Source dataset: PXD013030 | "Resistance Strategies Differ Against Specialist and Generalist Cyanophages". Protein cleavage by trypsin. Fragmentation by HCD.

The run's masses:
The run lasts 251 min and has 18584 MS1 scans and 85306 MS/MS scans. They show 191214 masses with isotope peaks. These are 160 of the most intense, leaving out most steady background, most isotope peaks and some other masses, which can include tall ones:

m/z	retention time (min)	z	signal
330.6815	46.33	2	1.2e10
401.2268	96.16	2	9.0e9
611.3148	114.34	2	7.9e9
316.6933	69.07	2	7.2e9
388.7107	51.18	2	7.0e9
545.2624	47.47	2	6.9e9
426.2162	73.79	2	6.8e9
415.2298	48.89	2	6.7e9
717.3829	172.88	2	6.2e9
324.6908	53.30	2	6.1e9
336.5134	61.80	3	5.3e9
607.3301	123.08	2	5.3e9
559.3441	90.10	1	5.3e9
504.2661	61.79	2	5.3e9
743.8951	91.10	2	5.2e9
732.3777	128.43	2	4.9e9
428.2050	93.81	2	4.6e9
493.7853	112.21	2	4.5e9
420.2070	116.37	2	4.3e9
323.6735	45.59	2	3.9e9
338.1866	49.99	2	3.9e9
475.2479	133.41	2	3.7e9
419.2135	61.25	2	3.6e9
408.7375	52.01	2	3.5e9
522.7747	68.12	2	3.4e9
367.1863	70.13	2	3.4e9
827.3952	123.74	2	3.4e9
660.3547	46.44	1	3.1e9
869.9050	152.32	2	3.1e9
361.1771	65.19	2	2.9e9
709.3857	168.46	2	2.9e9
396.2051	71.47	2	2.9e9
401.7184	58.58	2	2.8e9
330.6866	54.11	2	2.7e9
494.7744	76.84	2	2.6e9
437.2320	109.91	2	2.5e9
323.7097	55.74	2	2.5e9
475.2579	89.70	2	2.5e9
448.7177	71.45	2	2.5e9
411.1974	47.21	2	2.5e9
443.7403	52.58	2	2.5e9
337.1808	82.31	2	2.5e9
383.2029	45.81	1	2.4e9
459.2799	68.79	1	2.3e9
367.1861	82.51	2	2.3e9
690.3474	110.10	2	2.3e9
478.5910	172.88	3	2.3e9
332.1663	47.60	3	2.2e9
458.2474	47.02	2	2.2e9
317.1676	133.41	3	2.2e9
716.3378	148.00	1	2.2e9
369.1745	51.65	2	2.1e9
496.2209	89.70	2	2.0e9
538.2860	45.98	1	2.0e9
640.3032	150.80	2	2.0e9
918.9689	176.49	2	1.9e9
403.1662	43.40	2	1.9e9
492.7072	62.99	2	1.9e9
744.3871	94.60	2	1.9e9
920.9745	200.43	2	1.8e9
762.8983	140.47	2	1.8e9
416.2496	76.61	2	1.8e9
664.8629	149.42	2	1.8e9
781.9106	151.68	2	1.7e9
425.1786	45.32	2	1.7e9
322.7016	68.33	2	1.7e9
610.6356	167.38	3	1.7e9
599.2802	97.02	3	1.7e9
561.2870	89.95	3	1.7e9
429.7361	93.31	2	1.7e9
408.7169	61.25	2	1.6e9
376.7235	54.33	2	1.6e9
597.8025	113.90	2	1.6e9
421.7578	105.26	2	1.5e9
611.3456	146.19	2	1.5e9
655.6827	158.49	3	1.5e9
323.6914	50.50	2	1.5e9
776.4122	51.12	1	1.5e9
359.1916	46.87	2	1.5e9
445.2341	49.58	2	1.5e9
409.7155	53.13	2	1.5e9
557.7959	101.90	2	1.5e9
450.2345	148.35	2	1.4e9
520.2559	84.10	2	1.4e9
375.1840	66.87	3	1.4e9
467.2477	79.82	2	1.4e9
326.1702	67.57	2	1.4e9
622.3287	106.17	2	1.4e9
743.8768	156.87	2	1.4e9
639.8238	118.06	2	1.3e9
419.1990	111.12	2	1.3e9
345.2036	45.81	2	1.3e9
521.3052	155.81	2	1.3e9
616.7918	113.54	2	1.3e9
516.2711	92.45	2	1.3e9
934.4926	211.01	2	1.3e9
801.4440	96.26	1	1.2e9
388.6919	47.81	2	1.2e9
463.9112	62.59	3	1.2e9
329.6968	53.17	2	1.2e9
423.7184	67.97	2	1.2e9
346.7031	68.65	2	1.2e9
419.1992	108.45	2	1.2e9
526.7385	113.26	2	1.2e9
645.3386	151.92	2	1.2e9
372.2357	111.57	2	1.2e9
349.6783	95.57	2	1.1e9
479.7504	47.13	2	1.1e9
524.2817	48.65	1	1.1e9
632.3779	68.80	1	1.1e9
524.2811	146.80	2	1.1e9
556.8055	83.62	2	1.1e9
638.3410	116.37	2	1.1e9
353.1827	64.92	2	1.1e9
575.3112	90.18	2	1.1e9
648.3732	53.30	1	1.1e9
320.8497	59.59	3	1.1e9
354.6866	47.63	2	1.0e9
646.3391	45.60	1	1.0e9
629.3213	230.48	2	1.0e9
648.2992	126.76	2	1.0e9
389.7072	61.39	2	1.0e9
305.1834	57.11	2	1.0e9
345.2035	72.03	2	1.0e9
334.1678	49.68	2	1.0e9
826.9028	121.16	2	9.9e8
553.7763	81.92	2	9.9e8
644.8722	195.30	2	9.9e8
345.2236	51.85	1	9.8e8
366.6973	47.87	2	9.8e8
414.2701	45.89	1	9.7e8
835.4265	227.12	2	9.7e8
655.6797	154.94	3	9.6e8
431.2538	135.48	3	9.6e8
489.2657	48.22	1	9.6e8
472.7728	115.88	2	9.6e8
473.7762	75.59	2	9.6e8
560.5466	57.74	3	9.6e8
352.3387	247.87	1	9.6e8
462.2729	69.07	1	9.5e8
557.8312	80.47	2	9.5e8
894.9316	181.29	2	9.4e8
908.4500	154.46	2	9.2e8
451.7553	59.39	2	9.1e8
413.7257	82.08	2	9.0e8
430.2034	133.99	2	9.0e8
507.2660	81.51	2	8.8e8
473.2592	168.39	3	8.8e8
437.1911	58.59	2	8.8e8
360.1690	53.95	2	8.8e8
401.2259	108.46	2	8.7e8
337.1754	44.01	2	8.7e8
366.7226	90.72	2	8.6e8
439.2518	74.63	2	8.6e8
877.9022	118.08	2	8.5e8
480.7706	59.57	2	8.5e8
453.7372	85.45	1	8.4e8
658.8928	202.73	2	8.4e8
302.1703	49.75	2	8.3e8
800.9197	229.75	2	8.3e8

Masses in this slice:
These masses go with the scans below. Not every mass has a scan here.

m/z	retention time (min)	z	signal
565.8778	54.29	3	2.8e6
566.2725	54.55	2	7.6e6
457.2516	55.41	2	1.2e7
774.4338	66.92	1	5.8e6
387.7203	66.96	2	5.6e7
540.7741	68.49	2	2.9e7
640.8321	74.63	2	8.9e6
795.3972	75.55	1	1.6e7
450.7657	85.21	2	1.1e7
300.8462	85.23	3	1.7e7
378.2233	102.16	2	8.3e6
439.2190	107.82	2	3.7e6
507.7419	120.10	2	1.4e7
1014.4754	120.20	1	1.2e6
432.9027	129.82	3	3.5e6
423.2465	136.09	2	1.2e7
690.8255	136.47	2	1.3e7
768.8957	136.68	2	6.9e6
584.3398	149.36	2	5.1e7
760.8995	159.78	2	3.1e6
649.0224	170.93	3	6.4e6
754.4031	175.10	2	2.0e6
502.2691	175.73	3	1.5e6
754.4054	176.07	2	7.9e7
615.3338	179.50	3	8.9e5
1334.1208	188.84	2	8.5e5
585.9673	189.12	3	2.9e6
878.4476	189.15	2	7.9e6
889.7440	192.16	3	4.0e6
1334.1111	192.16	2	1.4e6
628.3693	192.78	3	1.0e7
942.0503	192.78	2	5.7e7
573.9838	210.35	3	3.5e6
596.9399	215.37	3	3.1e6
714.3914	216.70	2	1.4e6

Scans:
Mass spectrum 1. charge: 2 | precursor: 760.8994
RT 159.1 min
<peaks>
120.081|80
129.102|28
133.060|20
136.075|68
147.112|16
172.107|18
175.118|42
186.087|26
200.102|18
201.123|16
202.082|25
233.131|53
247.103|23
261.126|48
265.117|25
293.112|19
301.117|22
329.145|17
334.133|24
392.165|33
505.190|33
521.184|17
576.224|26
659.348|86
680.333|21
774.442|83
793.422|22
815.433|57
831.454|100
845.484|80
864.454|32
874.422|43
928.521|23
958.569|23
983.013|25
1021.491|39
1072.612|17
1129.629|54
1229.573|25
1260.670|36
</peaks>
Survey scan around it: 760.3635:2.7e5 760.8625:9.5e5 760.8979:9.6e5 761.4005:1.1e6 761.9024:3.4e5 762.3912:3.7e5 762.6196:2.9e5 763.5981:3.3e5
Peptide: M(+15.99)LMGNLAGTAVTAVR
ID confidence: 0.99
Peak annotations:
<peaks>
120.081|80 none
129.102|28 none
133.060|20 none
136.075|68 none
147.112|16 none
172.107|18 none
175.118|42 y(1)
186.087|26 none
200.102|18 none
201.123|16 none
202.082|25 none
233.131|53 a(2)
247.103|23 none
261.126|48 b(2)
265.117|25 none
293.112|19 none
301.117|22 none
329.145|17 none
334.133|24 none
392.165|33 b(3)
505.190|33 none
521.184|17 none
576.224|26 none
659.348|86 none
680.333|21 none
774.442|83 y(8)
793.422|22 none
815.433|57 none
831.454|100 none
845.484|80 y(9)
864.454|32 none
874.422|43 none
928.521|23 none
958.569|23 y(10)
983.013|25 none
1021.491|39 none
1072.612|17 y(11)
1129.629|54 y(12)
1229.573|25 none
1260.670|36 y(13)
</peaks>

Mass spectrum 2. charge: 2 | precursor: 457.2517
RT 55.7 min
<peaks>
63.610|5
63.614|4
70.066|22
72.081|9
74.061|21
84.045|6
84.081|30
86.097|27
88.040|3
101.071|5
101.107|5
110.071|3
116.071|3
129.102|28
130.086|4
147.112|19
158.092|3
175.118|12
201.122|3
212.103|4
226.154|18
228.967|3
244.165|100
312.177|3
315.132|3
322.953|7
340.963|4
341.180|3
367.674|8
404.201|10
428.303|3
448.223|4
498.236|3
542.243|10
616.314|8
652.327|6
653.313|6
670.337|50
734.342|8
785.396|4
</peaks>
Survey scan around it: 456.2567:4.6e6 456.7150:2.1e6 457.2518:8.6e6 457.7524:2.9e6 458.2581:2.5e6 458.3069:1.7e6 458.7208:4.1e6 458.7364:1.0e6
Peptide: KPDLTDPK
ID confidence: 0.99
Peak annotations:
<peaks>
63.610|5 none
63.614|4 none
70.066|22 Imm-P
72.081|9 none
74.061|21 Imm-T
84.045|6 none
84.081|30 Imm-K-NH3
86.097|27 Imm-L/I
88.040|3 Imm-D
101.071|5 none
101.107|5 a(1)
110.071|3 none
116.071|3 none
129.102|28 y(1)-H2O
130.086|4 y(1)-NH3
147.112|19 y(1)
158.092|3 none
175.118|12 none
201.122|3 none
212.103|4 none
226.154|18 b(2)
228.967|3 none
244.165|100 y(2)
312.177|3 none
315.132|3 none
322.953|7 none
340.963|4 none
341.180|3 b(3)
367.674|8 none
404.201|10 none
428.303|3 none
448.223|4 none
498.236|3 none
542.243|10 internal PDLTD
616.314|8 none
652.327|6 b(6)-H2O
653.313|6 b(6)-NH3
670.337|50 b(6)
734.342|8 none
785.396|4 y(7)
</peaks>

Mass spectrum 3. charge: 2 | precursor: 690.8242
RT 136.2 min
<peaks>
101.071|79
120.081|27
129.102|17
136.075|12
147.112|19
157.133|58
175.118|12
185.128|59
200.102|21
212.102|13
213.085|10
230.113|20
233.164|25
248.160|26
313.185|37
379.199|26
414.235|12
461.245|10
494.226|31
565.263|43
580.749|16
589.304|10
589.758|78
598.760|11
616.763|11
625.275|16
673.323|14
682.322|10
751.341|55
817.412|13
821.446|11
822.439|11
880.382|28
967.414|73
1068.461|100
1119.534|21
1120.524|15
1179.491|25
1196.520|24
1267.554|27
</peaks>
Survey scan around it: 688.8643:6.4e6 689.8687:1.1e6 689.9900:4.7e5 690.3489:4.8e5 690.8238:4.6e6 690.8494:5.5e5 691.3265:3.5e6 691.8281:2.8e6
Peptide: no peptide assigned

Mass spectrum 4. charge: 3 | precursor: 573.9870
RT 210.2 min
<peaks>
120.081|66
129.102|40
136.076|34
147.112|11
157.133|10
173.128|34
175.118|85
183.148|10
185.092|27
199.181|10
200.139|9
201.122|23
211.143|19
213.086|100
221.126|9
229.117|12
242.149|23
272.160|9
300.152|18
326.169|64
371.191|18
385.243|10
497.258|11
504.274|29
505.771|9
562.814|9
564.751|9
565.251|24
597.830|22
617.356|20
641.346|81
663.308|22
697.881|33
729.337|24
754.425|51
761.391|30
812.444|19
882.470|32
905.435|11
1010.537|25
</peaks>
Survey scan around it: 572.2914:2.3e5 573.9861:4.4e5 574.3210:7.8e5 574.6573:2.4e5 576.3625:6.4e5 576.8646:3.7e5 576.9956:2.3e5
Peptide: PDLLSAIQQHISIER
ID confidence: 0.90
Peak annotations:
<peaks>
120.081|66 none
129.102|40 none
136.076|34 none
147.112|11 none
157.133|10 none
173.128|34 internal LS-CO
175.118|85 y(1)
183.148|10 none
185.092|27 a(2)
199.181|10 none
200.139|9 none
201.122|23 internal LS
211.143|19 none
213.086|100 b(2)
221.126|9 none
229.117|12 internal DL
242.149|23 internal IQ
272.160|9 internal LSA
300.152|18 none
326.169|64 b(3)
371.191|18 none
385.243|10 internal LLSA
497.258|11 y(8)-NH3++
504.274|29 y(4)
505.771|9 y(8)++
562.814|9 none
564.751|9 none
565.251|24 none
597.830|22 y(10)++
617.356|20 y(5)
641.346|81 y(11)++
663.308|22 none
697.881|33 y(12)++
729.337|24 none
754.425|51 y(6)
761.391|30 none
812.444|19 none
882.470|32 y(7)
905.435|11 none
1010.537|25 y(8)
</peaks>

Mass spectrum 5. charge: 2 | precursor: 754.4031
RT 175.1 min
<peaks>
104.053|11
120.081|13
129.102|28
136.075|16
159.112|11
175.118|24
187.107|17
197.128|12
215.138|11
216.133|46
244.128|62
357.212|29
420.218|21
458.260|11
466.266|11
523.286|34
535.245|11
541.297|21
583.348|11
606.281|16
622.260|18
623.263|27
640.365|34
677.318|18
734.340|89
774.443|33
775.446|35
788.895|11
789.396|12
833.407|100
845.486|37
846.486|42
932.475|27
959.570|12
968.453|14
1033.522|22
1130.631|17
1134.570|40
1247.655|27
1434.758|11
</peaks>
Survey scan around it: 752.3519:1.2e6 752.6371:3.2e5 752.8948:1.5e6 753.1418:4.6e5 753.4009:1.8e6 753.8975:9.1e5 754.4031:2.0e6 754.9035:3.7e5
Peptide: MLMGNLAGTAVTAVR picked at isotope +3
ID confidence: 0.35
Competing matches: MLMGN(+0.98)LAGTAVTAVR picked at isotope +2 (0.25)
The extra dalton could be deamidation or an isotope peak.
Peak annotations for the first candidate:
<peaks>
104.053|11 Imm-M
120.081|13 none
129.102|28 none
136.075|16 none
159.112|11 none
175.118|24 y(1)
187.107|17 none
197.128|12 none
215.138|11 none
216.133|46 none
244.128|62 none
357.212|29 none
420.218|21 none
458.260|11 none
466.266|11 none
523.286|34 none
535.245|11 none
541.297|21 none
583.348|11 none
606.281|16 none
622.260|18 none
623.263|27 none
640.365|34 none
677.318|18 none
734.340|89 none
774.443|33 y(8)
775.446|35 y(8) isotope
788.895|11 none
789.396|12 none
833.407|100 none
845.486|37 y(9)
846.486|42 y(9) isotope
932.475|27 none
959.570|12 none
968.453|14 none
1033.522|22 none
1130.631|17 none
1134.570|40 none
1247.655|27 none
1434.758|11 none
</peaks>

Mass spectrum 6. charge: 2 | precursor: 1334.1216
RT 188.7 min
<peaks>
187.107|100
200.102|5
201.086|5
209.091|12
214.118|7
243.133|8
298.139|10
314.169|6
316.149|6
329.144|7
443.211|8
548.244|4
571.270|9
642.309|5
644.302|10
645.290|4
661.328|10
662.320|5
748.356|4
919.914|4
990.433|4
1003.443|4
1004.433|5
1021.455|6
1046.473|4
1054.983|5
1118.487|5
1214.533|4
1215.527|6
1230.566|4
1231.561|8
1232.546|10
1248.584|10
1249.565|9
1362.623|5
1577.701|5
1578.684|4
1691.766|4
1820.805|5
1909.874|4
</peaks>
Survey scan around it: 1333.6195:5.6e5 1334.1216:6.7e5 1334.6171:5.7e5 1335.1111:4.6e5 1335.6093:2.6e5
Peptide: VNYNGISGSEGGINTNNFAQAELEPA picked at isotope +1
ID confidence: 0.90
Peak annotations:
<peaks>
187.107|100 y(2)
200.102|5 internal AQ
201.086|5 internal AE
209.091|12 none
214.118|7 b(2)
243.133|8 internal EL
298.139|10 y(3)-H2O
314.169|6 internal AEL
316.149|6 y(3)
329.144|7 internal QAE
443.211|8 internal AELE
548.244|4 b(5)
571.270|9 none
642.309|5 none
644.302|10 b(6)-NH3
645.290|4 none
661.328|10 b(6)
662.320|5 none
748.356|4 b(7)
919.914|4 none
990.433|4 none
1003.443|4 b(10)-H2O
1004.433|5 b(10)-NH3
1021.455|6 b(10)
1046.473|4 none
1054.983|5 none
1118.487|5 none
1214.533|4 none
1215.527|6 none
1230.566|4 b(13)-H2O
1231.561|8 b(13)-NH3
1232.546|10 none
1248.584|10 b(13)
1249.565|9 none
1362.623|5 b(14)
1577.701|5 b(16)
1578.684|4 none
1691.766|4 b(17)
1820.805|5 b(18)-H2O
1909.874|4 b(19)
</peaks>

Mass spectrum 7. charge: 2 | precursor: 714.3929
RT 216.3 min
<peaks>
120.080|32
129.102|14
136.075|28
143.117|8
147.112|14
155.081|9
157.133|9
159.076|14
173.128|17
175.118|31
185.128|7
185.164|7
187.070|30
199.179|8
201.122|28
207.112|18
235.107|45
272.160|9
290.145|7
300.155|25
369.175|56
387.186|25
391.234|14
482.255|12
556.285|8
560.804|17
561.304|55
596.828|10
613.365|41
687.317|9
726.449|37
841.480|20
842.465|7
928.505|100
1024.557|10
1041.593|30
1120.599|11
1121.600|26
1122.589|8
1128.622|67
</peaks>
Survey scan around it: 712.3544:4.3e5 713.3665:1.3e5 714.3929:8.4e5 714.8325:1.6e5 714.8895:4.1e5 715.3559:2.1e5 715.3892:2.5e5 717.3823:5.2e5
Peptide: DAISISDLPLLDR
ID confidence: 0.90
Peak annotations:
<peaks>
120.080|32 none
129.102|14 none
136.075|28 none
143.117|8 none
147.112|14 none
155.081|9 none
157.133|9 internal AI-CO
159.076|14 a(2)
173.128|17 internal IS-CO
175.118|31 y(1)
185.128|7 internal AI
185.164|7 none
187.070|30 b(2)
199.179|8 none
201.122|28 internal IS
207.112|18 none
235.107|45 none
272.160|9 a(3)
290.145|7 y(2)
300.155|25 b(3)
369.175|56 b(4)-H2O
387.186|25 b(4)
391.234|14 none
482.255|12 b(5)-H2O
556.285|8 none
560.804|17 none
561.304|55 none
596.828|10 none
613.365|41 y(5)
687.317|9 none
726.449|37 y(6)
841.480|20 y(7)
842.465|7 none
928.505|100 y(8)
1024.557|10 y(9)-NH3
1041.593|30 y(9)
1120.599|11 none
1121.600|26 none
1122.589|8 none
1128.622|67 y(10)
</peaks>

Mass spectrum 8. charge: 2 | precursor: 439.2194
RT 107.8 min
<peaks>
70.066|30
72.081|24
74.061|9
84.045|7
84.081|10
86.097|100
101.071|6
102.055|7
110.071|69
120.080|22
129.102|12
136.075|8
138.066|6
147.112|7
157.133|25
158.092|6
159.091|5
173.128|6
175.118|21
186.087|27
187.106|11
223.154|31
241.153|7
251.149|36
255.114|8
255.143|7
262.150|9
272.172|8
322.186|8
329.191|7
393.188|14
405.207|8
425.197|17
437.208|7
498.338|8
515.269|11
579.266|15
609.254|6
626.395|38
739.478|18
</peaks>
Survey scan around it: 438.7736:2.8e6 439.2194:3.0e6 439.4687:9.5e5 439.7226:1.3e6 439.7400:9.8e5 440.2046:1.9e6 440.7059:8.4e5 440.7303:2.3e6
Peptide: ANIWAM(+15.99)R
ID confidence: 0.65
Peak annotations:
<peaks>
70.066|30 none
72.081|24 none
74.061|9 none
84.045|7 none
84.081|10 none
86.097|100 Imm-L/I
101.071|6 none
102.055|7 none
110.071|69 none
120.080|22 none
129.102|12 none
136.075|8 none
138.066|6 none
147.112|7 none
157.133|25 none
158.092|6 a(2)
159.091|5 Imm-W
173.128|6 none
175.118|21 y(1)
186.087|27 b(2)
187.106|11 none
223.154|31 none
241.153|7 none
251.149|36 none
255.114|8 none
255.143|7 none
262.150|9 none
272.172|8 none
322.186|8 none
329.191|7 y(3)-CH4SO
393.188|14 y(3)
405.207|8 none
425.197|17 none
437.208|7 none
498.338|8 none
515.269|11 y(4)-CH4SO
579.266|15 y(4)
609.254|6 none
626.395|38 none
739.478|18 none
</peaks>

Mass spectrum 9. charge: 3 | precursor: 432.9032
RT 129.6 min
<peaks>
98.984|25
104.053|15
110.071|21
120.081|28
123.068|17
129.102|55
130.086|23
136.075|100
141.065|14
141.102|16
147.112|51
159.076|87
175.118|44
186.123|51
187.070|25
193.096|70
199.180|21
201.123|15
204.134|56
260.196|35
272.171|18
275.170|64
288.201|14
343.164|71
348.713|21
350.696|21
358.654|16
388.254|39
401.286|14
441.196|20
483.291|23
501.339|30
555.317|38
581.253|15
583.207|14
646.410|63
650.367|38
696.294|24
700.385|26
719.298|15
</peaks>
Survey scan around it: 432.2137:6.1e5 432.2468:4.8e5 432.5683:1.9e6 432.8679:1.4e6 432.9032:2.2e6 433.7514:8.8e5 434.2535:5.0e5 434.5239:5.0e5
Peptide: DAGSHDLVLIAGK picked at isotope +1
ID confidence: 0.99
Peak annotations:
<peaks>
98.984|25 none
104.053|15 none
110.071|21 Imm-H
120.081|28 none
123.068|17 none
129.102|55 y(1)-H2O
130.086|23 y(1)-NH3
136.075|100 none
141.065|14 none
141.102|16 none
147.112|51 y(1)
159.076|87 a(2)
175.118|44 none
186.123|51 y(2)-H2O
187.070|25 b(2)
193.096|70 none
199.180|21 none
201.123|15 none
204.134|56 y(2)
260.196|35 none
272.171|18 none
275.170|64 y(3)
288.201|14 none
343.164|71 none
348.713|21 none
350.696|21 none
358.654|16 none
388.254|39 y(4)
401.286|14 none
441.196|20 none
483.291|23 y(9)++
501.339|30 y(5)
555.317|38 y(11)++
581.253|15 none
583.207|14 b(6)
646.410|63 none
650.367|38 none
696.294|24 b(7)
700.385|26 none
719.298|15 none
</peaks>

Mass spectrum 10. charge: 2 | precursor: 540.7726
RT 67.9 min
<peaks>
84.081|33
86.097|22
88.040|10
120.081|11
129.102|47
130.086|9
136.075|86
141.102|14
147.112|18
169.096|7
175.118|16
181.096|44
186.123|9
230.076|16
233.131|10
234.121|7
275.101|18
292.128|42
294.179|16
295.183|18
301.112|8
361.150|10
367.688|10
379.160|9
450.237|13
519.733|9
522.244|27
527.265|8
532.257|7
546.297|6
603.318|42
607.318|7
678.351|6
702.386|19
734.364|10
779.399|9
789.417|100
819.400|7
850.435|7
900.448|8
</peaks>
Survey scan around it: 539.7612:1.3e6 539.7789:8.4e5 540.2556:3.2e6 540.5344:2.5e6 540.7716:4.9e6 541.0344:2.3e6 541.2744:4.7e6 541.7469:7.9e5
Peptide: YQSVGSGAGVR
ID confidence: 0.99
Peak annotations:
<peaks>
84.081|33 none
86.097|22 none
88.040|10 none
120.081|11 none
129.102|47 none
130.086|9 none
136.075|86 Imm-Y
141.102|14 none
147.112|18 none
169.096|7 none
175.118|16 y(1)
181.096|44 none
186.123|9 none
230.076|16 none
233.131|10 none
234.121|7 none
275.101|18 b(2)-NH3
292.128|42 b(2)
294.179|16 none
295.183|18 none
301.112|8 none
361.150|10 b(3)-H2O
367.688|10 none
379.160|9 b(3)
450.237|13 y(10)-H2O++
519.733|9 none
522.244|27 none
527.265|8 none
532.257|7 parent-NH3++
546.297|6 y(6)
603.318|42 y(7)
607.318|7 none
678.351|6 none
702.386|19 y(8)
734.364|10 none
779.399|9 none
789.417|100 y(9)
819.400|7 none
850.435|7 none
900.448|8 y(10)-NH3
</peaks>

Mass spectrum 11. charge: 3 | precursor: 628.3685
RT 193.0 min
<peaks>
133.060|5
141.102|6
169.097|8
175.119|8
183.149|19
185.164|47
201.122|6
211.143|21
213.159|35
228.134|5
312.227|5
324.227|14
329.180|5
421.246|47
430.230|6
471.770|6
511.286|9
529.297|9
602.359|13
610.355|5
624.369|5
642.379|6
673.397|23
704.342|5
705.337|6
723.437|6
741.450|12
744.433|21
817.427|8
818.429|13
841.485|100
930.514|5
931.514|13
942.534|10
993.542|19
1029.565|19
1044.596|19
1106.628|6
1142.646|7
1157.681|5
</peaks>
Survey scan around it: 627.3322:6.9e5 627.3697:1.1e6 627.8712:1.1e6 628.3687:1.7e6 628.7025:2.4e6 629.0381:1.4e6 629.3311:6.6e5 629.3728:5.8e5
Peptide: VIVTTGGILSTPAASNLIR
ID confidence: 0.99
Peak annotations:
<peaks>
133.060|5 none
141.102|6 internal PA-CO
169.097|8 internal PA
175.119|8 y(1)
183.149|19 none
185.164|47 a(2)
201.122|6 internal VT
211.143|21 none
213.159|35 b(2)
228.134|5 internal NL
312.227|5 b(3)
324.227|14 none
329.180|5 internal TGGI
421.246|47 y(8)++
430.230|6 none
471.770|6 y(9)++
511.286|9 none
529.297|9 none
602.359|13 y(5)
610.355|5 b(7)-H2O
624.369|5 none
642.379|6 none
673.397|23 y(6)
704.342|5 none
705.337|6 none
723.437|6 b(8)-H2O
741.450|12 b(8)
744.433|21 y(7)
817.427|8 none
818.429|13 none
841.485|100 y(8)
930.514|5 none
931.514|13 none
942.534|10 y(9)
993.542|19 none
1029.565|19 y(10)
1044.596|19 none
1106.628|6 none
1142.646|7 y(11)
1157.681|5 none
</peaks>

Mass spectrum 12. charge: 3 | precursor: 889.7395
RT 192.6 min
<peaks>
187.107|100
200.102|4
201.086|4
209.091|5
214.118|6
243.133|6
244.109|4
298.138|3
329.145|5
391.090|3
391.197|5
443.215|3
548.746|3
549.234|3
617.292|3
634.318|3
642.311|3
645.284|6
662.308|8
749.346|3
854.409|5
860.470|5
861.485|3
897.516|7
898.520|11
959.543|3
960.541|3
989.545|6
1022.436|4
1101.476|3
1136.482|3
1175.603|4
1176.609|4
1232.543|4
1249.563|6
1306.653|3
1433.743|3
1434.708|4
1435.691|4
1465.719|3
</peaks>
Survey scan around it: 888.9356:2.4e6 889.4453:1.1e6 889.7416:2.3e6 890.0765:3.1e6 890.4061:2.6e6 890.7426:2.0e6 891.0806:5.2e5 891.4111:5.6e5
Peptide: VNYN(+0.98)GISGSEGGINTNNFAQAELEPA
ID confidence: 0.85
Peak annotations:
<peaks>
187.107|100 y(2)
200.102|4 internal AQ
201.086|4 internal AE
209.091|5 none
214.118|6 b(2)
243.133|6 internal EL
244.109|4 none
298.138|3 y(3)-H2O
329.145|5 internal QAE
391.090|3 none
391.197|5 none
443.215|3 internal AELE
548.746|3 none
549.234|3 b(5)
617.292|3 none
634.318|3 a(6)
642.311|3 none
645.284|6 b(6)-NH3
662.308|8 b(6)
749.346|3 b(7)
854.409|5 none
860.470|5 none
861.485|3 none
897.516|7 none
898.520|11 none
959.543|3 none
960.541|3 none
989.545|6 none
1022.436|4 b(10)
1101.476|3 none
1136.482|3 b(12)
1175.603|4 none
1176.609|4 none
1232.543|4 b(13)-NH3
1249.563|6 b(13)
1306.653|3 none
1433.743|3 none
1434.708|4 none
1435.691|4 none
1465.719|3 none
</peaks>

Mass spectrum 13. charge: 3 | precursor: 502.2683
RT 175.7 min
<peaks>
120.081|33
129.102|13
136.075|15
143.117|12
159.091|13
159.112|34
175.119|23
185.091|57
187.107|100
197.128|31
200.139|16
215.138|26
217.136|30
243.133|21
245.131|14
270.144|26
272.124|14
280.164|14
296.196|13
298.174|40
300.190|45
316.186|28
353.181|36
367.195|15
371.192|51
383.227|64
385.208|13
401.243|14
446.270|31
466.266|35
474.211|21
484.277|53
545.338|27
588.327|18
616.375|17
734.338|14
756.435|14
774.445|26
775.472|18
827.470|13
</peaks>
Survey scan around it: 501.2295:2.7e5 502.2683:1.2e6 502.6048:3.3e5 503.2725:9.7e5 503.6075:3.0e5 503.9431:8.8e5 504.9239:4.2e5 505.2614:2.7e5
Against scan 1, the neutral mass is about 16.00 Da lighter. Shared peaks include that scan's y(1) and y(8). Shifted by that mass: that scan's b(2) to 245.131.
Peptide: MLMGNLAGTAVTAVR
ID confidence: 0.90
Peak annotations:
<peaks>
120.081|33 none
129.102|13 none
136.075|15 none
143.117|12 none
159.091|13 none
159.112|34 none
175.119|23 y(1)
185.091|57 none
187.107|100 none
197.128|31 none
200.139|16 none
215.138|26 none
217.136|30 a(2)
243.133|21 none
245.131|14 b(2)
270.144|26 none
272.124|14 none
280.164|14 none
296.196|13 none
298.174|40 none
300.190|45 none
316.186|28 none
353.181|36 none
367.195|15 none
371.192|51 none
383.227|64 none
385.208|13 none
401.243|14 none
446.270|31 y(4)
466.266|35 none
474.211|21 none
484.277|53 none
545.338|27 y(5)
588.327|18 none
616.375|17 y(6)
734.338|14 none
756.435|14 y(8)-H2O
774.445|26 y(8)
775.472|18 none
827.470|13 y(9)-H2O
</peaks>

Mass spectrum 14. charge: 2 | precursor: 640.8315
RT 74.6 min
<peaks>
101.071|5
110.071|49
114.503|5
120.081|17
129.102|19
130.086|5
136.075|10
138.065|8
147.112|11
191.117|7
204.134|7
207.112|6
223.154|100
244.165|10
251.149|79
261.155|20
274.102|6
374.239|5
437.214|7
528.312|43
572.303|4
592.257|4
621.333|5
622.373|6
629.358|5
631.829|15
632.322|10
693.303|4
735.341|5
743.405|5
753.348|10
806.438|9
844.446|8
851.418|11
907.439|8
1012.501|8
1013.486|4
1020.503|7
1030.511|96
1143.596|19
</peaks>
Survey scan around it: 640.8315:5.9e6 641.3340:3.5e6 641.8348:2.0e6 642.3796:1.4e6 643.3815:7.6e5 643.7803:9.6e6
Peptide: HIGETNTPGLGGK
ID confidence: 0.99
Peak annotations:
<peaks>
101.071|5 none
110.071|49 Imm-H
114.503|5 none
120.081|17 none
129.102|19 y(1)-H2O
130.086|5 y(1)-NH3
136.075|10 none
138.065|8 none
147.112|11 y(1)
191.117|7 none
204.134|7 y(2)
207.112|6 none
223.154|100 a(2)
244.165|10 none
251.149|79 b(2)
261.155|20 y(3)
274.102|6 none
374.239|5 y(4)
437.214|7 b(4)
528.312|43 y(6)
572.303|4 y(12)++
592.257|4 none
621.333|5 none
622.373|6 none
629.358|5 y(7)
631.829|15 parent-H2O++
632.322|10 parent-NH3++
693.303|4 none
735.341|5 b(7)-H2O
743.405|5 y(8)
753.348|10 b(7)
806.438|9 none
844.446|8 y(9)
851.418|11 none
907.439|8 none
1012.501|8 y(11)-H2O
1013.486|4 y(11)-NH3
1020.503|7 b(10)
1030.511|96 y(11)
1143.596|19 y(12)
</peaks>

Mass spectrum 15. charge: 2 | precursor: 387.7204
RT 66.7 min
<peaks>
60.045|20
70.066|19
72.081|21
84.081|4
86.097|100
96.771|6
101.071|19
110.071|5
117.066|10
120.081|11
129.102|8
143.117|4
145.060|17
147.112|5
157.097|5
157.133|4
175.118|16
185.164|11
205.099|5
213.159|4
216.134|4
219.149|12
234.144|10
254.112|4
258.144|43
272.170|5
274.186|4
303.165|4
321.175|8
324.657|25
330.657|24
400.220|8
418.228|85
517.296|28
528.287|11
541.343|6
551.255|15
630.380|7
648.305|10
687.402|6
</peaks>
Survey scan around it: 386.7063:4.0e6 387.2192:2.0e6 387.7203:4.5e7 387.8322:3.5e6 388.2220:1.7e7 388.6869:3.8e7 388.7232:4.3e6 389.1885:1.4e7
Peptide: SGLVPSSK
ID confidence: 0.99
Peak annotations:
<peaks>
60.045|20 a(1)
70.066|19 Imm-P
72.081|21 Imm-V
84.081|4 Imm-K-NH3
86.097|100 Imm-L/I
96.771|6 none
101.071|19 none
110.071|5 none
117.066|10 a(2)
120.081|11 none
129.102|8 y(1)-H2O
143.117|4 none
145.060|17 b(2)
147.112|5 y(1)
157.097|5 none
157.133|4 none
175.118|16 none
185.164|11 internal LV-CO
205.099|5 none
213.159|4 internal LV
216.134|4 y(2)-H2O
219.149|12 none
234.144|10 y(2)
254.112|4 none
258.144|43 b(3)
272.170|5 none
274.186|4 none
303.165|4 y(3)-H2O
321.175|8 y(3)
324.657|25 none
330.657|24 none
400.220|8 y(4)-H2O
418.228|85 y(4)
517.296|28 y(5)
528.287|11 none
541.343|6 none
551.255|15 none
630.380|7 y(6)
648.305|10 none
687.402|6 y(7)
</peaks>

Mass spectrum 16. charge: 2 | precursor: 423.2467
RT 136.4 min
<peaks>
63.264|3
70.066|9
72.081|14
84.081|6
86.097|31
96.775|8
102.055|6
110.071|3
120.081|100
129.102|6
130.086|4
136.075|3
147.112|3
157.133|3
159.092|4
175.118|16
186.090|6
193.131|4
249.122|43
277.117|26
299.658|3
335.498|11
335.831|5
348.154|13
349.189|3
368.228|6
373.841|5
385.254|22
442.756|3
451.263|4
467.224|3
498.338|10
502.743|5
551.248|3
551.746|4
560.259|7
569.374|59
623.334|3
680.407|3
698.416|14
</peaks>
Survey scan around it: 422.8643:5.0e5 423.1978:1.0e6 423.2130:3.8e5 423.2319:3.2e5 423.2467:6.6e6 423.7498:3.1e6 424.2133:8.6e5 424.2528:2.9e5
Peptide: FEALPLR
ID confidence: 0.99
Peak annotations:
<peaks>
63.264|3 none
70.066|9 Imm-P
72.081|14 none
84.081|6 none
86.097|31 Imm-L/I
96.775|8 none
102.055|6 Imm-E
110.071|3 none
120.081|100 Imm-F
129.102|6 none
130.086|4 none
136.075|3 none
147.112|3 none
157.133|3 none
159.092|4 none
175.118|16 y(1)
186.090|6 none
193.131|4 none
249.122|43 a(2)
277.117|26 b(2)
299.658|3 none
335.498|11 none
335.831|5 none
348.154|13 b(3)
349.189|3 none
368.228|6 y(3)-NH3
373.841|5 none
385.254|22 y(3)
442.756|3 none
451.263|4 none
467.224|3 none
498.338|10 y(4)
502.743|5 none
551.248|3 none
551.746|4 none
560.259|7 none
569.374|59 y(5)
623.334|3 none
680.407|3 y(6)-H2O
698.416|14 y(6)
</peaks>

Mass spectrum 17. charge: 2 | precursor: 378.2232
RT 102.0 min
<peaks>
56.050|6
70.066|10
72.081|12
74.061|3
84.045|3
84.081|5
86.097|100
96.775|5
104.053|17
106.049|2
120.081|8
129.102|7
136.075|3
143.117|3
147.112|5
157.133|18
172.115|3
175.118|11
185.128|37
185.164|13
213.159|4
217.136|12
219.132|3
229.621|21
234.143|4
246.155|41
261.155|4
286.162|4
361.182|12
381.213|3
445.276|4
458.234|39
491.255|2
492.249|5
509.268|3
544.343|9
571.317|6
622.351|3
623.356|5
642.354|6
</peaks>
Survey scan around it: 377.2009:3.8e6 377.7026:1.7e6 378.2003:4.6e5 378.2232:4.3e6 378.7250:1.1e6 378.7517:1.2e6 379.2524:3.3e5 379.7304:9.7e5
Peptide: LALPN(+0.98)AR
ID confidence: 0.99
Peak annotations:
<peaks>
56.050|6 none
70.066|10 Imm-P
72.081|12 none
74.061|3 none
84.045|3 none
84.081|5 none
86.097|100 Imm-L/I
96.775|5 none
104.053|17 none
106.049|2 none
120.081|8 none
129.102|7 none
136.075|3 none
143.117|3 none
147.112|5 none
157.133|18 a(2)
172.115|3 none
175.118|11 y(1)
185.128|37 b(2)
185.164|13 none
213.159|4 none
217.136|12 none
219.132|3 none
229.621|21 y(4)++
234.143|4 none
246.155|41 y(2)
261.155|4 none
286.162|4 y(5)++
361.182|12 y(3)
381.213|3 none
445.276|4 none
458.234|39 y(4)
491.255|2 none
492.249|5 none
509.268|3 none
544.343|9 none
571.317|6 y(5)
622.351|3 none
623.356|5 none
642.354|6 y(6)
</peaks>

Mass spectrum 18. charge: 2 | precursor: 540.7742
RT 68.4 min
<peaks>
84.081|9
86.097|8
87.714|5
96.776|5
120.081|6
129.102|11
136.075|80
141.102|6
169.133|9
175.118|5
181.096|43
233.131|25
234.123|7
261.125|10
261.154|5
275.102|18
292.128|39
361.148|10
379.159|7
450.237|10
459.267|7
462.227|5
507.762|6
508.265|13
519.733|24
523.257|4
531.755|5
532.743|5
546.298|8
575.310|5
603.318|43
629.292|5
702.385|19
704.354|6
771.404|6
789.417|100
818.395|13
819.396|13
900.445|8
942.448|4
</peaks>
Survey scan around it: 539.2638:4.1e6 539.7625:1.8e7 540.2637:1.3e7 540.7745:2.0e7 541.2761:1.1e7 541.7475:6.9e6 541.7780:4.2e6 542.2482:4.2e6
The same precursor as scan 10. Shared peaks include that scan's b(2), b(3), y(1), y(6), y(7), y(8) and y(9).
Peptide: YQSVGSGAGVR
ID confidence: 0.99
Peak annotations:
<peaks>
84.081|9 none
86.097|8 none
87.714|5 none
96.776|5 none
120.081|6 none
129.102|11 none
136.075|80 Imm-Y
141.102|6 none
169.133|9 none
175.118|5 y(1)
181.096|43 none
233.131|25 none
234.123|7 none
261.125|10 none
261.154|5 none
275.102|18 b(2)-NH3
292.128|39 b(2)
361.148|10 b(3)-H2O
379.159|7 b(3)
450.237|10 y(10)-H2O++
459.267|7 y(5)
462.227|5 none
507.762|6 none
508.265|13 none
519.733|24 none
523.257|4 none
531.755|5 none
532.743|5 none
546.298|8 y(6)
575.310|5 none
603.318|43 y(7)
629.292|5 none
702.385|19 y(8)
704.354|6 none
771.404|6 y(9)-H2O
789.417|100 y(9)
818.395|13 none
819.396|13 none
900.445|8 y(10)-NH3
942.448|4 none
</peaks>

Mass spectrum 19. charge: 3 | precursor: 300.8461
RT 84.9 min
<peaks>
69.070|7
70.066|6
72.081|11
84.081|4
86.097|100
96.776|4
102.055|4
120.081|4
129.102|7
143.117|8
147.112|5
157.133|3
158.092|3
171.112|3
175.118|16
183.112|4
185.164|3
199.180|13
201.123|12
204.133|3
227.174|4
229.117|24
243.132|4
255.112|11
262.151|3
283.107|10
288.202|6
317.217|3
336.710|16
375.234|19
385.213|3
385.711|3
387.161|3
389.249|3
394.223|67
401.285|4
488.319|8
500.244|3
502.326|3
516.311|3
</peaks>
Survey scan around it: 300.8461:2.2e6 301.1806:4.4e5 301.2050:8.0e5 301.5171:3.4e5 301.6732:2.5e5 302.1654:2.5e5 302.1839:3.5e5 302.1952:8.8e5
Peptide: LDRDILR
ID confidence: 0.99
Peak annotations:
<peaks>
69.070|7 none
70.066|6 none
72.081|11 none
84.081|4 none
86.097|100 Imm-L/I
96.776|4 none
102.055|4 none
120.081|4 none
129.102|7 none
143.117|8 none
147.112|5 none
157.133|3 none
158.092|3 y(1)-NH3
171.112|3 none
175.118|16 y(1)
183.112|4 none
185.164|3 none
199.180|13 internal IL-CO
201.123|12 a(2)
204.133|3 none
227.174|4 internal IL
229.117|24 b(2)
243.132|4 none
255.112|11 none
262.151|3 none
283.107|10 none
288.202|6 y(2)
317.217|3 none
336.710|16 y(5)++
375.234|19 none
385.213|3 none
385.711|3 y(6)-NH3++
387.161|3 internal DRD
389.249|3 none
394.223|67 y(6)++
401.285|4 y(3)
488.319|8 none
500.244|3 b(4)
502.326|3 none
516.311|3 y(4)
</peaks>

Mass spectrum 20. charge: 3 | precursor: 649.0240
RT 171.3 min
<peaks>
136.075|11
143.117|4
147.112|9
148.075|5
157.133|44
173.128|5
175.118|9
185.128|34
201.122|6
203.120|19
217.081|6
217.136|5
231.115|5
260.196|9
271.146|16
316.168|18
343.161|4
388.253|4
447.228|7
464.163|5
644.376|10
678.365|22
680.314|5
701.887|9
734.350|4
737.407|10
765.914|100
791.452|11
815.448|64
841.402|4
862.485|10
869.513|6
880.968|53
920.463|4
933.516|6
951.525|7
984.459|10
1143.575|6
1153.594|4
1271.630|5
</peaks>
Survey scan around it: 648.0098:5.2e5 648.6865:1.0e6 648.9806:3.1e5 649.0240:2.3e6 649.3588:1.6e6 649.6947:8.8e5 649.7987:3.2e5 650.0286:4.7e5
Peptide: ALMVGADVYRPAAIEQLK
ID confidence: 0.99
Peak annotations:
<peaks>
136.075|11 Imm-Y
143.117|4 none
147.112|9 y(1)
148.075|5 none
157.133|44 a(2)
173.128|5 none
175.118|9 none
185.128|34 b(2)
201.122|6 none
203.120|19 internal MV-CO
217.081|6 none
217.136|5 none
231.115|5 internal MV
260.196|9 y(2)
271.146|16 none
316.168|18 b(3)
343.161|4 internal VGAD
388.253|4 y(3)
447.228|7 none
464.163|5 none
644.376|10 y(11)++
678.365|22 none
680.314|5 none
701.887|9 y(12)++
734.350|4 none
737.407|10 y(13)++
765.914|100 y(14)++
791.452|11 none
815.448|64 y(15)++
841.402|4 none
862.485|10 none
869.513|6 y(8)
880.968|53 y(16)++
920.463|4 none
933.516|6 none
951.525|7 none
984.459|10 none
1143.575|6 none
1153.594|4 none
1271.630|5 none
</peaks>

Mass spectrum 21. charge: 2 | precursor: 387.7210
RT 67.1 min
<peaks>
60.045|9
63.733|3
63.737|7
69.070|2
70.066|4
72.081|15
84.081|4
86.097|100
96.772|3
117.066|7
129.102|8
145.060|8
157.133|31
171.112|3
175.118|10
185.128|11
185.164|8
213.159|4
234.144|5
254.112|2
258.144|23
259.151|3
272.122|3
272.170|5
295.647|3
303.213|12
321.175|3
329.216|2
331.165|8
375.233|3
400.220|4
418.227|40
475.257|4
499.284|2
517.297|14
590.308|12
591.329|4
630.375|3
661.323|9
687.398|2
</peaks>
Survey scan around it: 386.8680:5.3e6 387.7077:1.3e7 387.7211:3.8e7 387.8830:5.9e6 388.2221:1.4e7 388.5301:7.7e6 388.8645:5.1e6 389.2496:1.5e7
Same precursor as scan 15 and at about the same time. Shared peaks include that scan's b(2), b(3), y(2), y(3), y(4), y(5), y(6) and y(7).
Peptide: SGLVPSSK
ID confidence: 0.99
Peak annotations:
<peaks>
60.045|9 a(1)
63.733|3 none
63.737|7 none
69.070|2 none
70.066|4 Imm-P
72.081|15 Imm-V
84.081|4 Imm-K-NH3
86.097|100 Imm-L/I
96.772|3 none
117.066|7 a(2)
129.102|8 y(1)-H2O
145.060|8 b(2)
157.133|31 none
171.112|3 internal GL
175.118|10 none
185.128|11 none
185.164|8 internal LV-CO
213.159|4 internal LV
234.144|5 y(2)
254.112|2 internal PSS-H2O
258.144|23 b(3)
259.151|3 y(5)++
272.122|3 internal PSS
272.170|5 none
295.647|3 none
303.213|12 none
321.175|3 y(3)
329.216|2 none
331.165|8 none
375.233|3 none
400.220|4 y(4)-H2O
418.227|40 y(4)
475.257|4 none
499.284|2 y(5)-H2O
517.297|14 y(5)
590.308|12 none
591.329|4 none
630.375|3 y(6)
661.323|9 none
687.398|2 y(7)
</peaks>

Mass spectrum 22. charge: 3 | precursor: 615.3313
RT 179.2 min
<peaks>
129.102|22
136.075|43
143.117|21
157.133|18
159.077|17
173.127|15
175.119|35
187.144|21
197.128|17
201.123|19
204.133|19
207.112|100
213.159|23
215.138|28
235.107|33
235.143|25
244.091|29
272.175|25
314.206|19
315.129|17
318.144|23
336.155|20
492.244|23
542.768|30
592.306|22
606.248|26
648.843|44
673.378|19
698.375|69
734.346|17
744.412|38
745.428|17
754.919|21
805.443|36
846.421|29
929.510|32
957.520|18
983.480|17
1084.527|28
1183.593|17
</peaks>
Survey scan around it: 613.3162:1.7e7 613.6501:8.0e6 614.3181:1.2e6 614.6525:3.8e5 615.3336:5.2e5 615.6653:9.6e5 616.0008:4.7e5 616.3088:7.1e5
Peptide: SFTIVIVTHNMQQAVR
ID confidence: 0.99
Peak annotations:
<peaks>
129.102|22 none
136.075|43 none
143.117|21 none
157.133|18 none
159.077|17 none
173.127|15 internal VT-CO
175.119|35 y(1)
187.144|21 internal TI-CO
197.128|17 internal TI-H2O
201.123|19 internal VT
204.133|19 none
207.112|100 a(2)
213.159|23 internal IV
215.138|28 internal TI
235.107|33 b(2)
235.143|25 none
244.091|29 none
272.175|25 none
314.206|19 internal TIV
315.129|17 none
318.144|23 b(3)-H2O
336.155|20 b(3)
492.244|23 y(8)++
542.768|30 y(9)++
592.306|22 y(10)++
606.248|26 none
648.843|44 y(11)++
673.378|19 none
698.375|69 y(12)++
734.346|17 none
744.412|38 none
745.428|17 none
754.919|21 y(13)++
805.443|36 y(14)++
846.421|29 y(7)
929.510|32 none
957.520|18 none
983.480|17 y(8)
1084.527|28 y(9)
1183.593|17 y(10)
</peaks>

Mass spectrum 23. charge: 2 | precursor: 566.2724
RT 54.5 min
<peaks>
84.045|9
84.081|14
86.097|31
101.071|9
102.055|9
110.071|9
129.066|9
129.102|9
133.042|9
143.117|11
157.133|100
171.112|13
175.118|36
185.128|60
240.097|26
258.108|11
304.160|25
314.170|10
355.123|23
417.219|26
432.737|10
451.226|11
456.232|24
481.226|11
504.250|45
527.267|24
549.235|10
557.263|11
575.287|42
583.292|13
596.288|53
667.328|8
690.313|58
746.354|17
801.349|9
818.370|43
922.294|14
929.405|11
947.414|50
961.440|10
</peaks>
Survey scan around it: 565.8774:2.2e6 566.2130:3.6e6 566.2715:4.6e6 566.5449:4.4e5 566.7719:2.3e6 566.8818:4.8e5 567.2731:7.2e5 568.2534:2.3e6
Peptide: AIEQDASGNAR
ID confidence: 0.99
Peak annotations:
<peaks>
84.045|9 Imm-E-H2O
84.081|14 none
86.097|31 Imm-L/I
101.071|9 Imm-Q
102.055|9 Imm-E
110.071|9 none
129.066|9 none
129.102|9 none
133.042|9 none
143.117|11 none
157.133|100 a(2)
171.112|13 none
175.118|36 y(1)
185.128|60 b(2)
240.097|26 internal EQ-H2O
258.108|11 internal EQ
304.160|25 none
314.170|10 b(3)
355.123|23 none
417.219|26 y(4)
432.737|10 none
451.226|11 none
456.232|24 none
481.226|11 none
504.250|45 y(5)
527.267|24 none
549.235|10 none
557.263|11 none
575.287|42 y(6)
583.292|13 none
596.288|53 none
667.328|8 none
690.313|58 y(7)
746.354|17 none
801.349|9 y(8)-NH3
818.370|43 y(8)
922.294|14 none
929.405|11 y(9)-H2O
947.414|50 y(9)
961.440|10 none
</peaks>

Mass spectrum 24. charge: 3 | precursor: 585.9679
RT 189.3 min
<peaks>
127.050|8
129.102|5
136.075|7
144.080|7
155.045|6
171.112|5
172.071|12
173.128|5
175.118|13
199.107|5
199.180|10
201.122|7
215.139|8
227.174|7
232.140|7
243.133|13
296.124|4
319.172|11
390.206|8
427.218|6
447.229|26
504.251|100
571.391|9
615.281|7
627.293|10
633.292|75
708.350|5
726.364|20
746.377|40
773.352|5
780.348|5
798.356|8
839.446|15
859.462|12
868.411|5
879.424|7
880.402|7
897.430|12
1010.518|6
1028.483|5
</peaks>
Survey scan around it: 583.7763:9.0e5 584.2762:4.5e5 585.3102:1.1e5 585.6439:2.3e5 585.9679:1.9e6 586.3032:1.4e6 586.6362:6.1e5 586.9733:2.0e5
Peptide: GNPTVEAEVLLEGGASGR
ID confidence: 0.99
Peak annotations:
<peaks>
127.050|8 none
129.102|5 none
136.075|7 none
144.080|7 none
155.045|6 b(2)-NH3
171.112|5 internal PT-CO
172.071|12 b(2)
173.128|5 internal TV-CO
175.118|13 y(1)
199.107|5 internal PT
199.180|10 internal LL-CO
201.122|7 internal TV
215.139|8 internal LE-CO
227.174|7 internal LL
232.140|7 y(2)
243.133|13 internal LE
296.124|4 none
319.172|11 y(3)
390.206|8 y(4)
427.218|6 internal PTVE
447.229|26 y(5)
504.251|100 y(6)
571.391|9 none
615.281|7 y(7)-H2O
627.293|10 internal PTVEAE
633.292|75 y(7)
708.350|5 none
726.364|20 none
746.377|40 y(8)
773.352|5 none
780.348|5 b(8)-H2O
798.356|8 b(8)
839.446|15 none
859.462|12 y(9)
868.411|5 none
879.424|7 b(9)-H2O
880.402|7 b(9)-NH3
897.430|12 b(9)
1010.518|6 b(10)
1028.483|5 none
</peaks>

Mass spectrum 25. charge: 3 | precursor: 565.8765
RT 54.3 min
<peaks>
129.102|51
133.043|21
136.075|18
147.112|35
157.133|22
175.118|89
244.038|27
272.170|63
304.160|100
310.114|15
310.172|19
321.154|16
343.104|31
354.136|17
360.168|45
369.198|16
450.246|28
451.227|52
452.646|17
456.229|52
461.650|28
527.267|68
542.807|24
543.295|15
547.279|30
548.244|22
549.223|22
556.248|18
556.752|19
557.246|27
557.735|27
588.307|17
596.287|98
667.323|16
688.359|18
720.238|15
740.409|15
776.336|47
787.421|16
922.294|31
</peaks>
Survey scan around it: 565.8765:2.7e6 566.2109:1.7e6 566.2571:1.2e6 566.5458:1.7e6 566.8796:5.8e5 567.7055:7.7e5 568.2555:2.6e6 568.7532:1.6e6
Peptide: unassigned

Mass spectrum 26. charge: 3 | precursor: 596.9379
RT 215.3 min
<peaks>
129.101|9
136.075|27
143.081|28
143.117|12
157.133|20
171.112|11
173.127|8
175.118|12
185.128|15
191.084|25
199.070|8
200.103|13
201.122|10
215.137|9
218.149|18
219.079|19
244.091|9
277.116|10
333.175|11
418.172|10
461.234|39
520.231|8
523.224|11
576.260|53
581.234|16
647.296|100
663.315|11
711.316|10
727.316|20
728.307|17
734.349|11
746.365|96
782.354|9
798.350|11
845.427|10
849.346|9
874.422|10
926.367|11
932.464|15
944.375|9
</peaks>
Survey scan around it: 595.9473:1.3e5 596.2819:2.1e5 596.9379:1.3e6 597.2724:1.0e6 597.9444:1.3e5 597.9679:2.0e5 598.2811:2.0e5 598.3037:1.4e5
Peptide: no reliable match

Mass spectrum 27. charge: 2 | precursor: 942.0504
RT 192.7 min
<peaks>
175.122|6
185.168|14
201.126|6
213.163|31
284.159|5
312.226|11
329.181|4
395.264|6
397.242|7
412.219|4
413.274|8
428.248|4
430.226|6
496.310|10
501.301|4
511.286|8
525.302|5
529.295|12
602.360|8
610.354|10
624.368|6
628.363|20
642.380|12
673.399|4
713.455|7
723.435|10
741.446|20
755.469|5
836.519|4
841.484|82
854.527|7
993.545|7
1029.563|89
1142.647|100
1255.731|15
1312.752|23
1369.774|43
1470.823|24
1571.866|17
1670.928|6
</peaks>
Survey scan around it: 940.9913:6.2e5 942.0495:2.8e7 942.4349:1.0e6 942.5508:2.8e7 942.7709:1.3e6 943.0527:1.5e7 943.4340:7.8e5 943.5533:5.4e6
Same neutral mass as scan 11, at another charge and at about the same time. Shared peaks include that scan's b(3), b(8), y(5), y(6), y(8), y(10) and y(11).
Peptide: VIVTTGGILSTPAASNLIR
ID confidence: 0.99
Peak annotations:
<peaks>
175.122|6 none
185.168|14 none
201.126|6 none
213.163|31 none
284.159|5 none
312.226|11 b(3)
329.181|4 internal TGGI
395.264|6 b(4)-H2O
397.242|7 none
412.219|4 none
413.274|8 b(4)
428.248|4 internal SNLI
430.226|6 none
496.310|10 b(5)-H2O
501.301|4 none
511.286|8 none
525.302|5 none
529.295|12 none
602.360|8 y(5)
610.354|10 b(7)-H2O
624.368|6 none
628.363|20 b(7)
642.380|12 none
673.399|4 y(6)
713.455|7 a(8)
723.435|10 b(8)-H2O
741.446|20 b(8)
755.469|5 none
836.519|4 b(9)-H2O
841.484|82 y(8)
854.527|7 b(9)
993.545|7 none
1029.563|89 y(10)
1142.647|100 y(11)
1255.731|15 y(12)
1312.752|23 y(13)
1369.774|43 y(14)
1470.823|24 y(15)
1571.866|17 y(16)
1670.928|6 y(17)
</peaks>

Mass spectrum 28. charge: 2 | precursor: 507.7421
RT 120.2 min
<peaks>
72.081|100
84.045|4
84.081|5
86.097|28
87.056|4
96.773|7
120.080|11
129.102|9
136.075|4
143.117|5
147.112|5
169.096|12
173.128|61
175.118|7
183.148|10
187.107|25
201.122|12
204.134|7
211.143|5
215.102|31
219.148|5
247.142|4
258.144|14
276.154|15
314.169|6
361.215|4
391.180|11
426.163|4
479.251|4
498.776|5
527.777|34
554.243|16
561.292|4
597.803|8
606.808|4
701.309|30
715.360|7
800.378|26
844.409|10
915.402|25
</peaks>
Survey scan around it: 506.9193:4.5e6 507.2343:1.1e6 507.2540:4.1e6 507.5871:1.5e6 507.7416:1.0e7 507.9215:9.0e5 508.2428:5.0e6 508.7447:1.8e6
Peptide: VDVFYDEK
ID confidence: 0.99
Peak annotations:
<peaks>
72.081|100 Imm-V
84.045|4 Imm-E-H2O
84.081|5 Imm-K-NH3
86.097|28 none
87.056|4 none
96.773|7 none
120.080|11 Imm-F
129.102|9 y(1)-H2O
136.075|4 Imm-Y
143.117|5 none
147.112|5 y(1)
169.096|12 none
173.128|61 none
175.118|7 none
183.148|10 none
187.107|25 a(2)
201.122|12 none
204.134|7 none
211.143|5 none
215.102|31 b(2)
219.148|5 internal VF-CO
247.142|4 internal VF
258.144|14 y(2)-H2O
276.154|15 y(2)
314.169|6 b(3)
361.215|4 none
391.180|11 y(3)
426.163|4 internal FYD
479.251|4 none
498.776|5 none
527.777|34 none
554.243|16 y(4)
561.292|4 none
597.803|8 none
606.808|4 none
701.309|30 y(5)
715.360|7 none
800.378|26 y(6)
844.409|10 none
915.402|25 y(7)
</peaks>

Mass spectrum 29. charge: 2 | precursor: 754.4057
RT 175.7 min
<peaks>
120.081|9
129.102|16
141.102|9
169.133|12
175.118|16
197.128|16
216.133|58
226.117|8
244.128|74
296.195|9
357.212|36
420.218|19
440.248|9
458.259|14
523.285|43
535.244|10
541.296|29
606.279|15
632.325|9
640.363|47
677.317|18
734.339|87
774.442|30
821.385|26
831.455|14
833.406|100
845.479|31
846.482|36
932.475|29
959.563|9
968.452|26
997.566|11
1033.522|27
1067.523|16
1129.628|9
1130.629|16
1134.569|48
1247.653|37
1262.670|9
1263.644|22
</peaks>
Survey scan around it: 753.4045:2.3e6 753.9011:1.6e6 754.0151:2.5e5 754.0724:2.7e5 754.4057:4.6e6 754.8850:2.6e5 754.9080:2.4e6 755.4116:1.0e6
Peptide: MLMGNLAGTAVTAVR picked at isotope +3
ID confidence: 0.75
Peak annotations:
<peaks>
120.081|9 none
129.102|16 none
141.102|9 none
169.133|12 none
175.118|16 y(1)
197.128|16 none
216.133|58 none
226.117|8 none
244.128|74 none
296.195|9 none
357.212|36 none
420.218|19 none
440.248|9 none
458.259|14 none
523.285|43 none
535.244|10 none
541.296|29 none
606.279|15 none
632.325|9 none
640.363|47 none
677.317|18 none
734.339|87 none
774.442|30 y(8)
821.385|26 none
831.455|14 none
833.406|100 none
845.479|31 y(9)
846.482|36 y(9) isotope
932.475|29 none
959.563|9 none
968.452|26 none
997.566|11 none
1033.522|27 none
1067.523|16 none
1129.628|9 y(12)
1130.629|16 y(12) isotope
1134.569|48 none
1247.653|37 none
1262.670|9 none
1263.644|22 none
</peaks>

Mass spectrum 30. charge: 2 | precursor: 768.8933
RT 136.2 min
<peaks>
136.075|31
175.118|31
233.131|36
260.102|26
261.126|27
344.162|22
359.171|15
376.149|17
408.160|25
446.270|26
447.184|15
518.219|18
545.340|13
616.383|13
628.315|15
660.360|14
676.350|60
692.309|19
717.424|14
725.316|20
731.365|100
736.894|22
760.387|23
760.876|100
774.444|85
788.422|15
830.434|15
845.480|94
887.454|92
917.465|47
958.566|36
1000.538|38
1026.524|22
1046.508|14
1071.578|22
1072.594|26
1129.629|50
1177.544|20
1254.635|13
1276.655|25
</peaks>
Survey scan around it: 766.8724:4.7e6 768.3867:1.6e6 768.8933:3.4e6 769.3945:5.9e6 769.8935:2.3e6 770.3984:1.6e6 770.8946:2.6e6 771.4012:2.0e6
Compared with scan 1, the neutral mass is about 15.99 Da heavier. The peaks in common include scan 1's b(2), y(1), y(8), y(9), y(10) and y(12). Moved by the same mass: scan 1's b(3) to 408.160, y(13) to 1276.655.
Peptide: M(+15.99)LM(+15.99)GNLAGTAVTAVR
ID confidence: 0.99
Peak annotations:
<peaks>
136.075|31 none
175.118|31 y(1)
233.131|36 a(2)
260.102|26 none
261.126|27 b(2)
344.162|22 b(3)-CH4SO
359.171|15 none
376.149|17 none
408.160|25 b(3)
446.270|26 y(4)
447.184|15 none
518.219|18 none
545.340|13 y(5)
616.383|13 none
628.315|15 b(6)-CH4SO
660.360|14 none
676.350|60 none
692.309|19 b(6)
717.424|14 y(7)
725.316|20 none
731.365|100 none
736.894|22 parent-CH4SO++
760.387|23 parent-NH3++
760.876|100 none
774.444|85 y(8)
788.422|15 none
830.434|15 none
845.480|94 y(9)
887.454|92 none
917.465|47 none
958.566|36 y(10)
1000.538|38 none
1026.524|22 none
1046.508|14 none
1071.578|22 none
1072.594|26 none
1129.629|50 y(12)
1177.544|20 none
1254.635|13 none
1276.655|25 y(13)
</peaks>

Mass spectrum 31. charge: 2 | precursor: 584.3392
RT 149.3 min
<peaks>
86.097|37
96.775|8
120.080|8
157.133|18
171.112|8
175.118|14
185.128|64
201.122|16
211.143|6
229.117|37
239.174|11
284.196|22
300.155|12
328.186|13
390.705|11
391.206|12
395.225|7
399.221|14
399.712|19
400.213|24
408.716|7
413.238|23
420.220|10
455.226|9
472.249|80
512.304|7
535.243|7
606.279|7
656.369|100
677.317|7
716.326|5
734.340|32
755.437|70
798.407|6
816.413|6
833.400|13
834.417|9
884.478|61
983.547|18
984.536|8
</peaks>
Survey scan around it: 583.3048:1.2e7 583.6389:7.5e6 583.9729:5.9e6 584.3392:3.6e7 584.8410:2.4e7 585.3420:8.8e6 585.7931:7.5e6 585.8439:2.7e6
Peptide: LAVEVAIPAER
ID confidence: 0.99
Peak annotations:
<peaks>
86.097|37 Imm-L/I
96.775|8 none
120.080|8 none
157.133|18 a(2)
171.112|8 internal AV
175.118|14 y(1)
185.128|64 b(2)
201.122|16 internal VE-CO
211.143|6 internal IP
229.117|37 internal VE
239.174|11 none
284.196|22 b(3)
300.155|12 internal AVE
328.186|13 internal VEV
390.705|11 none
391.206|12 none
395.225|7 b(4)-H2O
399.221|14 internal AVEV
399.712|19 none
400.213|24 none
408.716|7 none
413.238|23 b(4)
420.220|10 none
455.226|9 y(4)-NH3
472.249|80 y(4)
512.304|7 b(5)
535.243|7 none
606.279|7 none
656.369|100 y(6)
677.317|7 none
716.326|5 none
734.340|32 none
755.437|70 y(7)
798.407|6 none
816.413|6 none
833.400|13 none
834.417|9 none
884.478|61 y(8)
983.547|18 y(9)
984.536|8 none
</peaks>

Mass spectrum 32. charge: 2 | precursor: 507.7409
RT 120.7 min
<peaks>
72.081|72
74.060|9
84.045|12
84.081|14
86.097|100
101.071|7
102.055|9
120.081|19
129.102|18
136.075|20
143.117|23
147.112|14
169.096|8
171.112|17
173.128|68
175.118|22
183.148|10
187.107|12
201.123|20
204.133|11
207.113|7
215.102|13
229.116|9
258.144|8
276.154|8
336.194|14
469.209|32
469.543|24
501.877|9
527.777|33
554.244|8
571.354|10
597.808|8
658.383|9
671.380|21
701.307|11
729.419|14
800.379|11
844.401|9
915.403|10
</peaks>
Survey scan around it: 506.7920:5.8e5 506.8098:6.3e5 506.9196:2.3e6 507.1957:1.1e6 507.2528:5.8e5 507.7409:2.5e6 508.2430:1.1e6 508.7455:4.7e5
The same precursor as scan 28 and at about the same time. The peaks in common include that scan's b(2), y(1), y(2), y(4), y(5), y(6) and y(7).
Peptide: VDVFYDEK
ID confidence: 0.99
Peak annotations:
<peaks>
72.081|72 Imm-V
74.060|9 none
84.045|12 Imm-E-H2O
84.081|14 Imm-K-NH3
86.097|100 none
101.071|7 none
102.055|9 Imm-E
120.081|19 Imm-F
129.102|18 y(1)-H2O
136.075|20 Imm-Y
143.117|23 none
147.112|14 y(1)
169.096|8 none
171.112|17 none
173.128|68 none
175.118|22 none
183.148|10 none
187.107|12 a(2)
201.123|20 none
204.133|11 none
207.113|7 none
215.102|13 b(2)
229.116|9 none
258.144|8 y(2)-H2O
276.154|8 y(2)
336.194|14 none
469.209|32 none
469.543|24 none
501.877|9 none
527.777|33 none
554.244|8 y(4)
571.354|10 none
597.808|8 none
658.383|9 none
671.380|21 none
701.307|11 y(5)
729.419|14 none
800.379|11 y(6)
844.401|9 none
915.403|10 y(7)
</peaks>

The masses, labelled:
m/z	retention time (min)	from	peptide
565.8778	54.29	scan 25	unlabelled
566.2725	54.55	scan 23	AIEQDASGNAR
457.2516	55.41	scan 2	KPDLTDPK
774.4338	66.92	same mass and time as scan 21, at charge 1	SGLVPSSK
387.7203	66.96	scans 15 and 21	SGLVPSSK
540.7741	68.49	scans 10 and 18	YQSVGSGAGVR
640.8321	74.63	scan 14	HIGETNTPGLGGK
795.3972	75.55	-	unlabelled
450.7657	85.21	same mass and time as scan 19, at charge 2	LDRDILR
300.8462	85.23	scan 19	LDRDILR
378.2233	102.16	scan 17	LALPN(+0.98)AR
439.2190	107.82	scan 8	ANIWAM(+15.99)R (uncertain)
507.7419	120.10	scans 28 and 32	VDVFYDEK
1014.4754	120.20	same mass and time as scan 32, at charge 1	VDVFYDEK
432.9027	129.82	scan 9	DAGSHDLVLIAGK picked at isotope +1
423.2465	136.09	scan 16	FEALPLR
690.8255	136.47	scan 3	unlabelled
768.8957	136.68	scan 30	M(+15.99)LM(+15.99)GNLAGTAVTAVR
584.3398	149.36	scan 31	LAVEVAIPAER
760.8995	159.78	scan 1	M(+15.99)LMGNLAGTAVTAVR
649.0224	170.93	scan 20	ALMVGADVYRPAAIEQLK
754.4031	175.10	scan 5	MLMGNLAGTAVTAVR picked at isotope +3 (only a guess)
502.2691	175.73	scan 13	MLMGNLAGTAVTAVR
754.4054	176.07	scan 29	MLMGNLAGTAVTAVR picked at isotope +3 (uncertain)
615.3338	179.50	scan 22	SFTIVIVTHNMQQAVR
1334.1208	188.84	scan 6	VNYNGISGSEGGINTNNFAQAELEPA picked at isotope +1
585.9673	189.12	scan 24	GNPTVEAEVLLEGGASGR
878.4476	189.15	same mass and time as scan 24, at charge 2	GNPTVEAEVLLEGGASGR
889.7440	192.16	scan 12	VNYN(+0.98)GISGSEGGINTNNFAQAELEPA
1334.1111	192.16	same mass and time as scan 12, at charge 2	VNYN(+0.98)GISGSEGGINTNNFAQAELEPA
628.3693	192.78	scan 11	VIVTTGGILSTPAASNLIR
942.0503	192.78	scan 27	VIVTTGGILSTPAASNLIR
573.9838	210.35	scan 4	PDLLSAIQQHISIER
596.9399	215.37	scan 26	unlabelled
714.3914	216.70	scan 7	DAISISDLPLLDR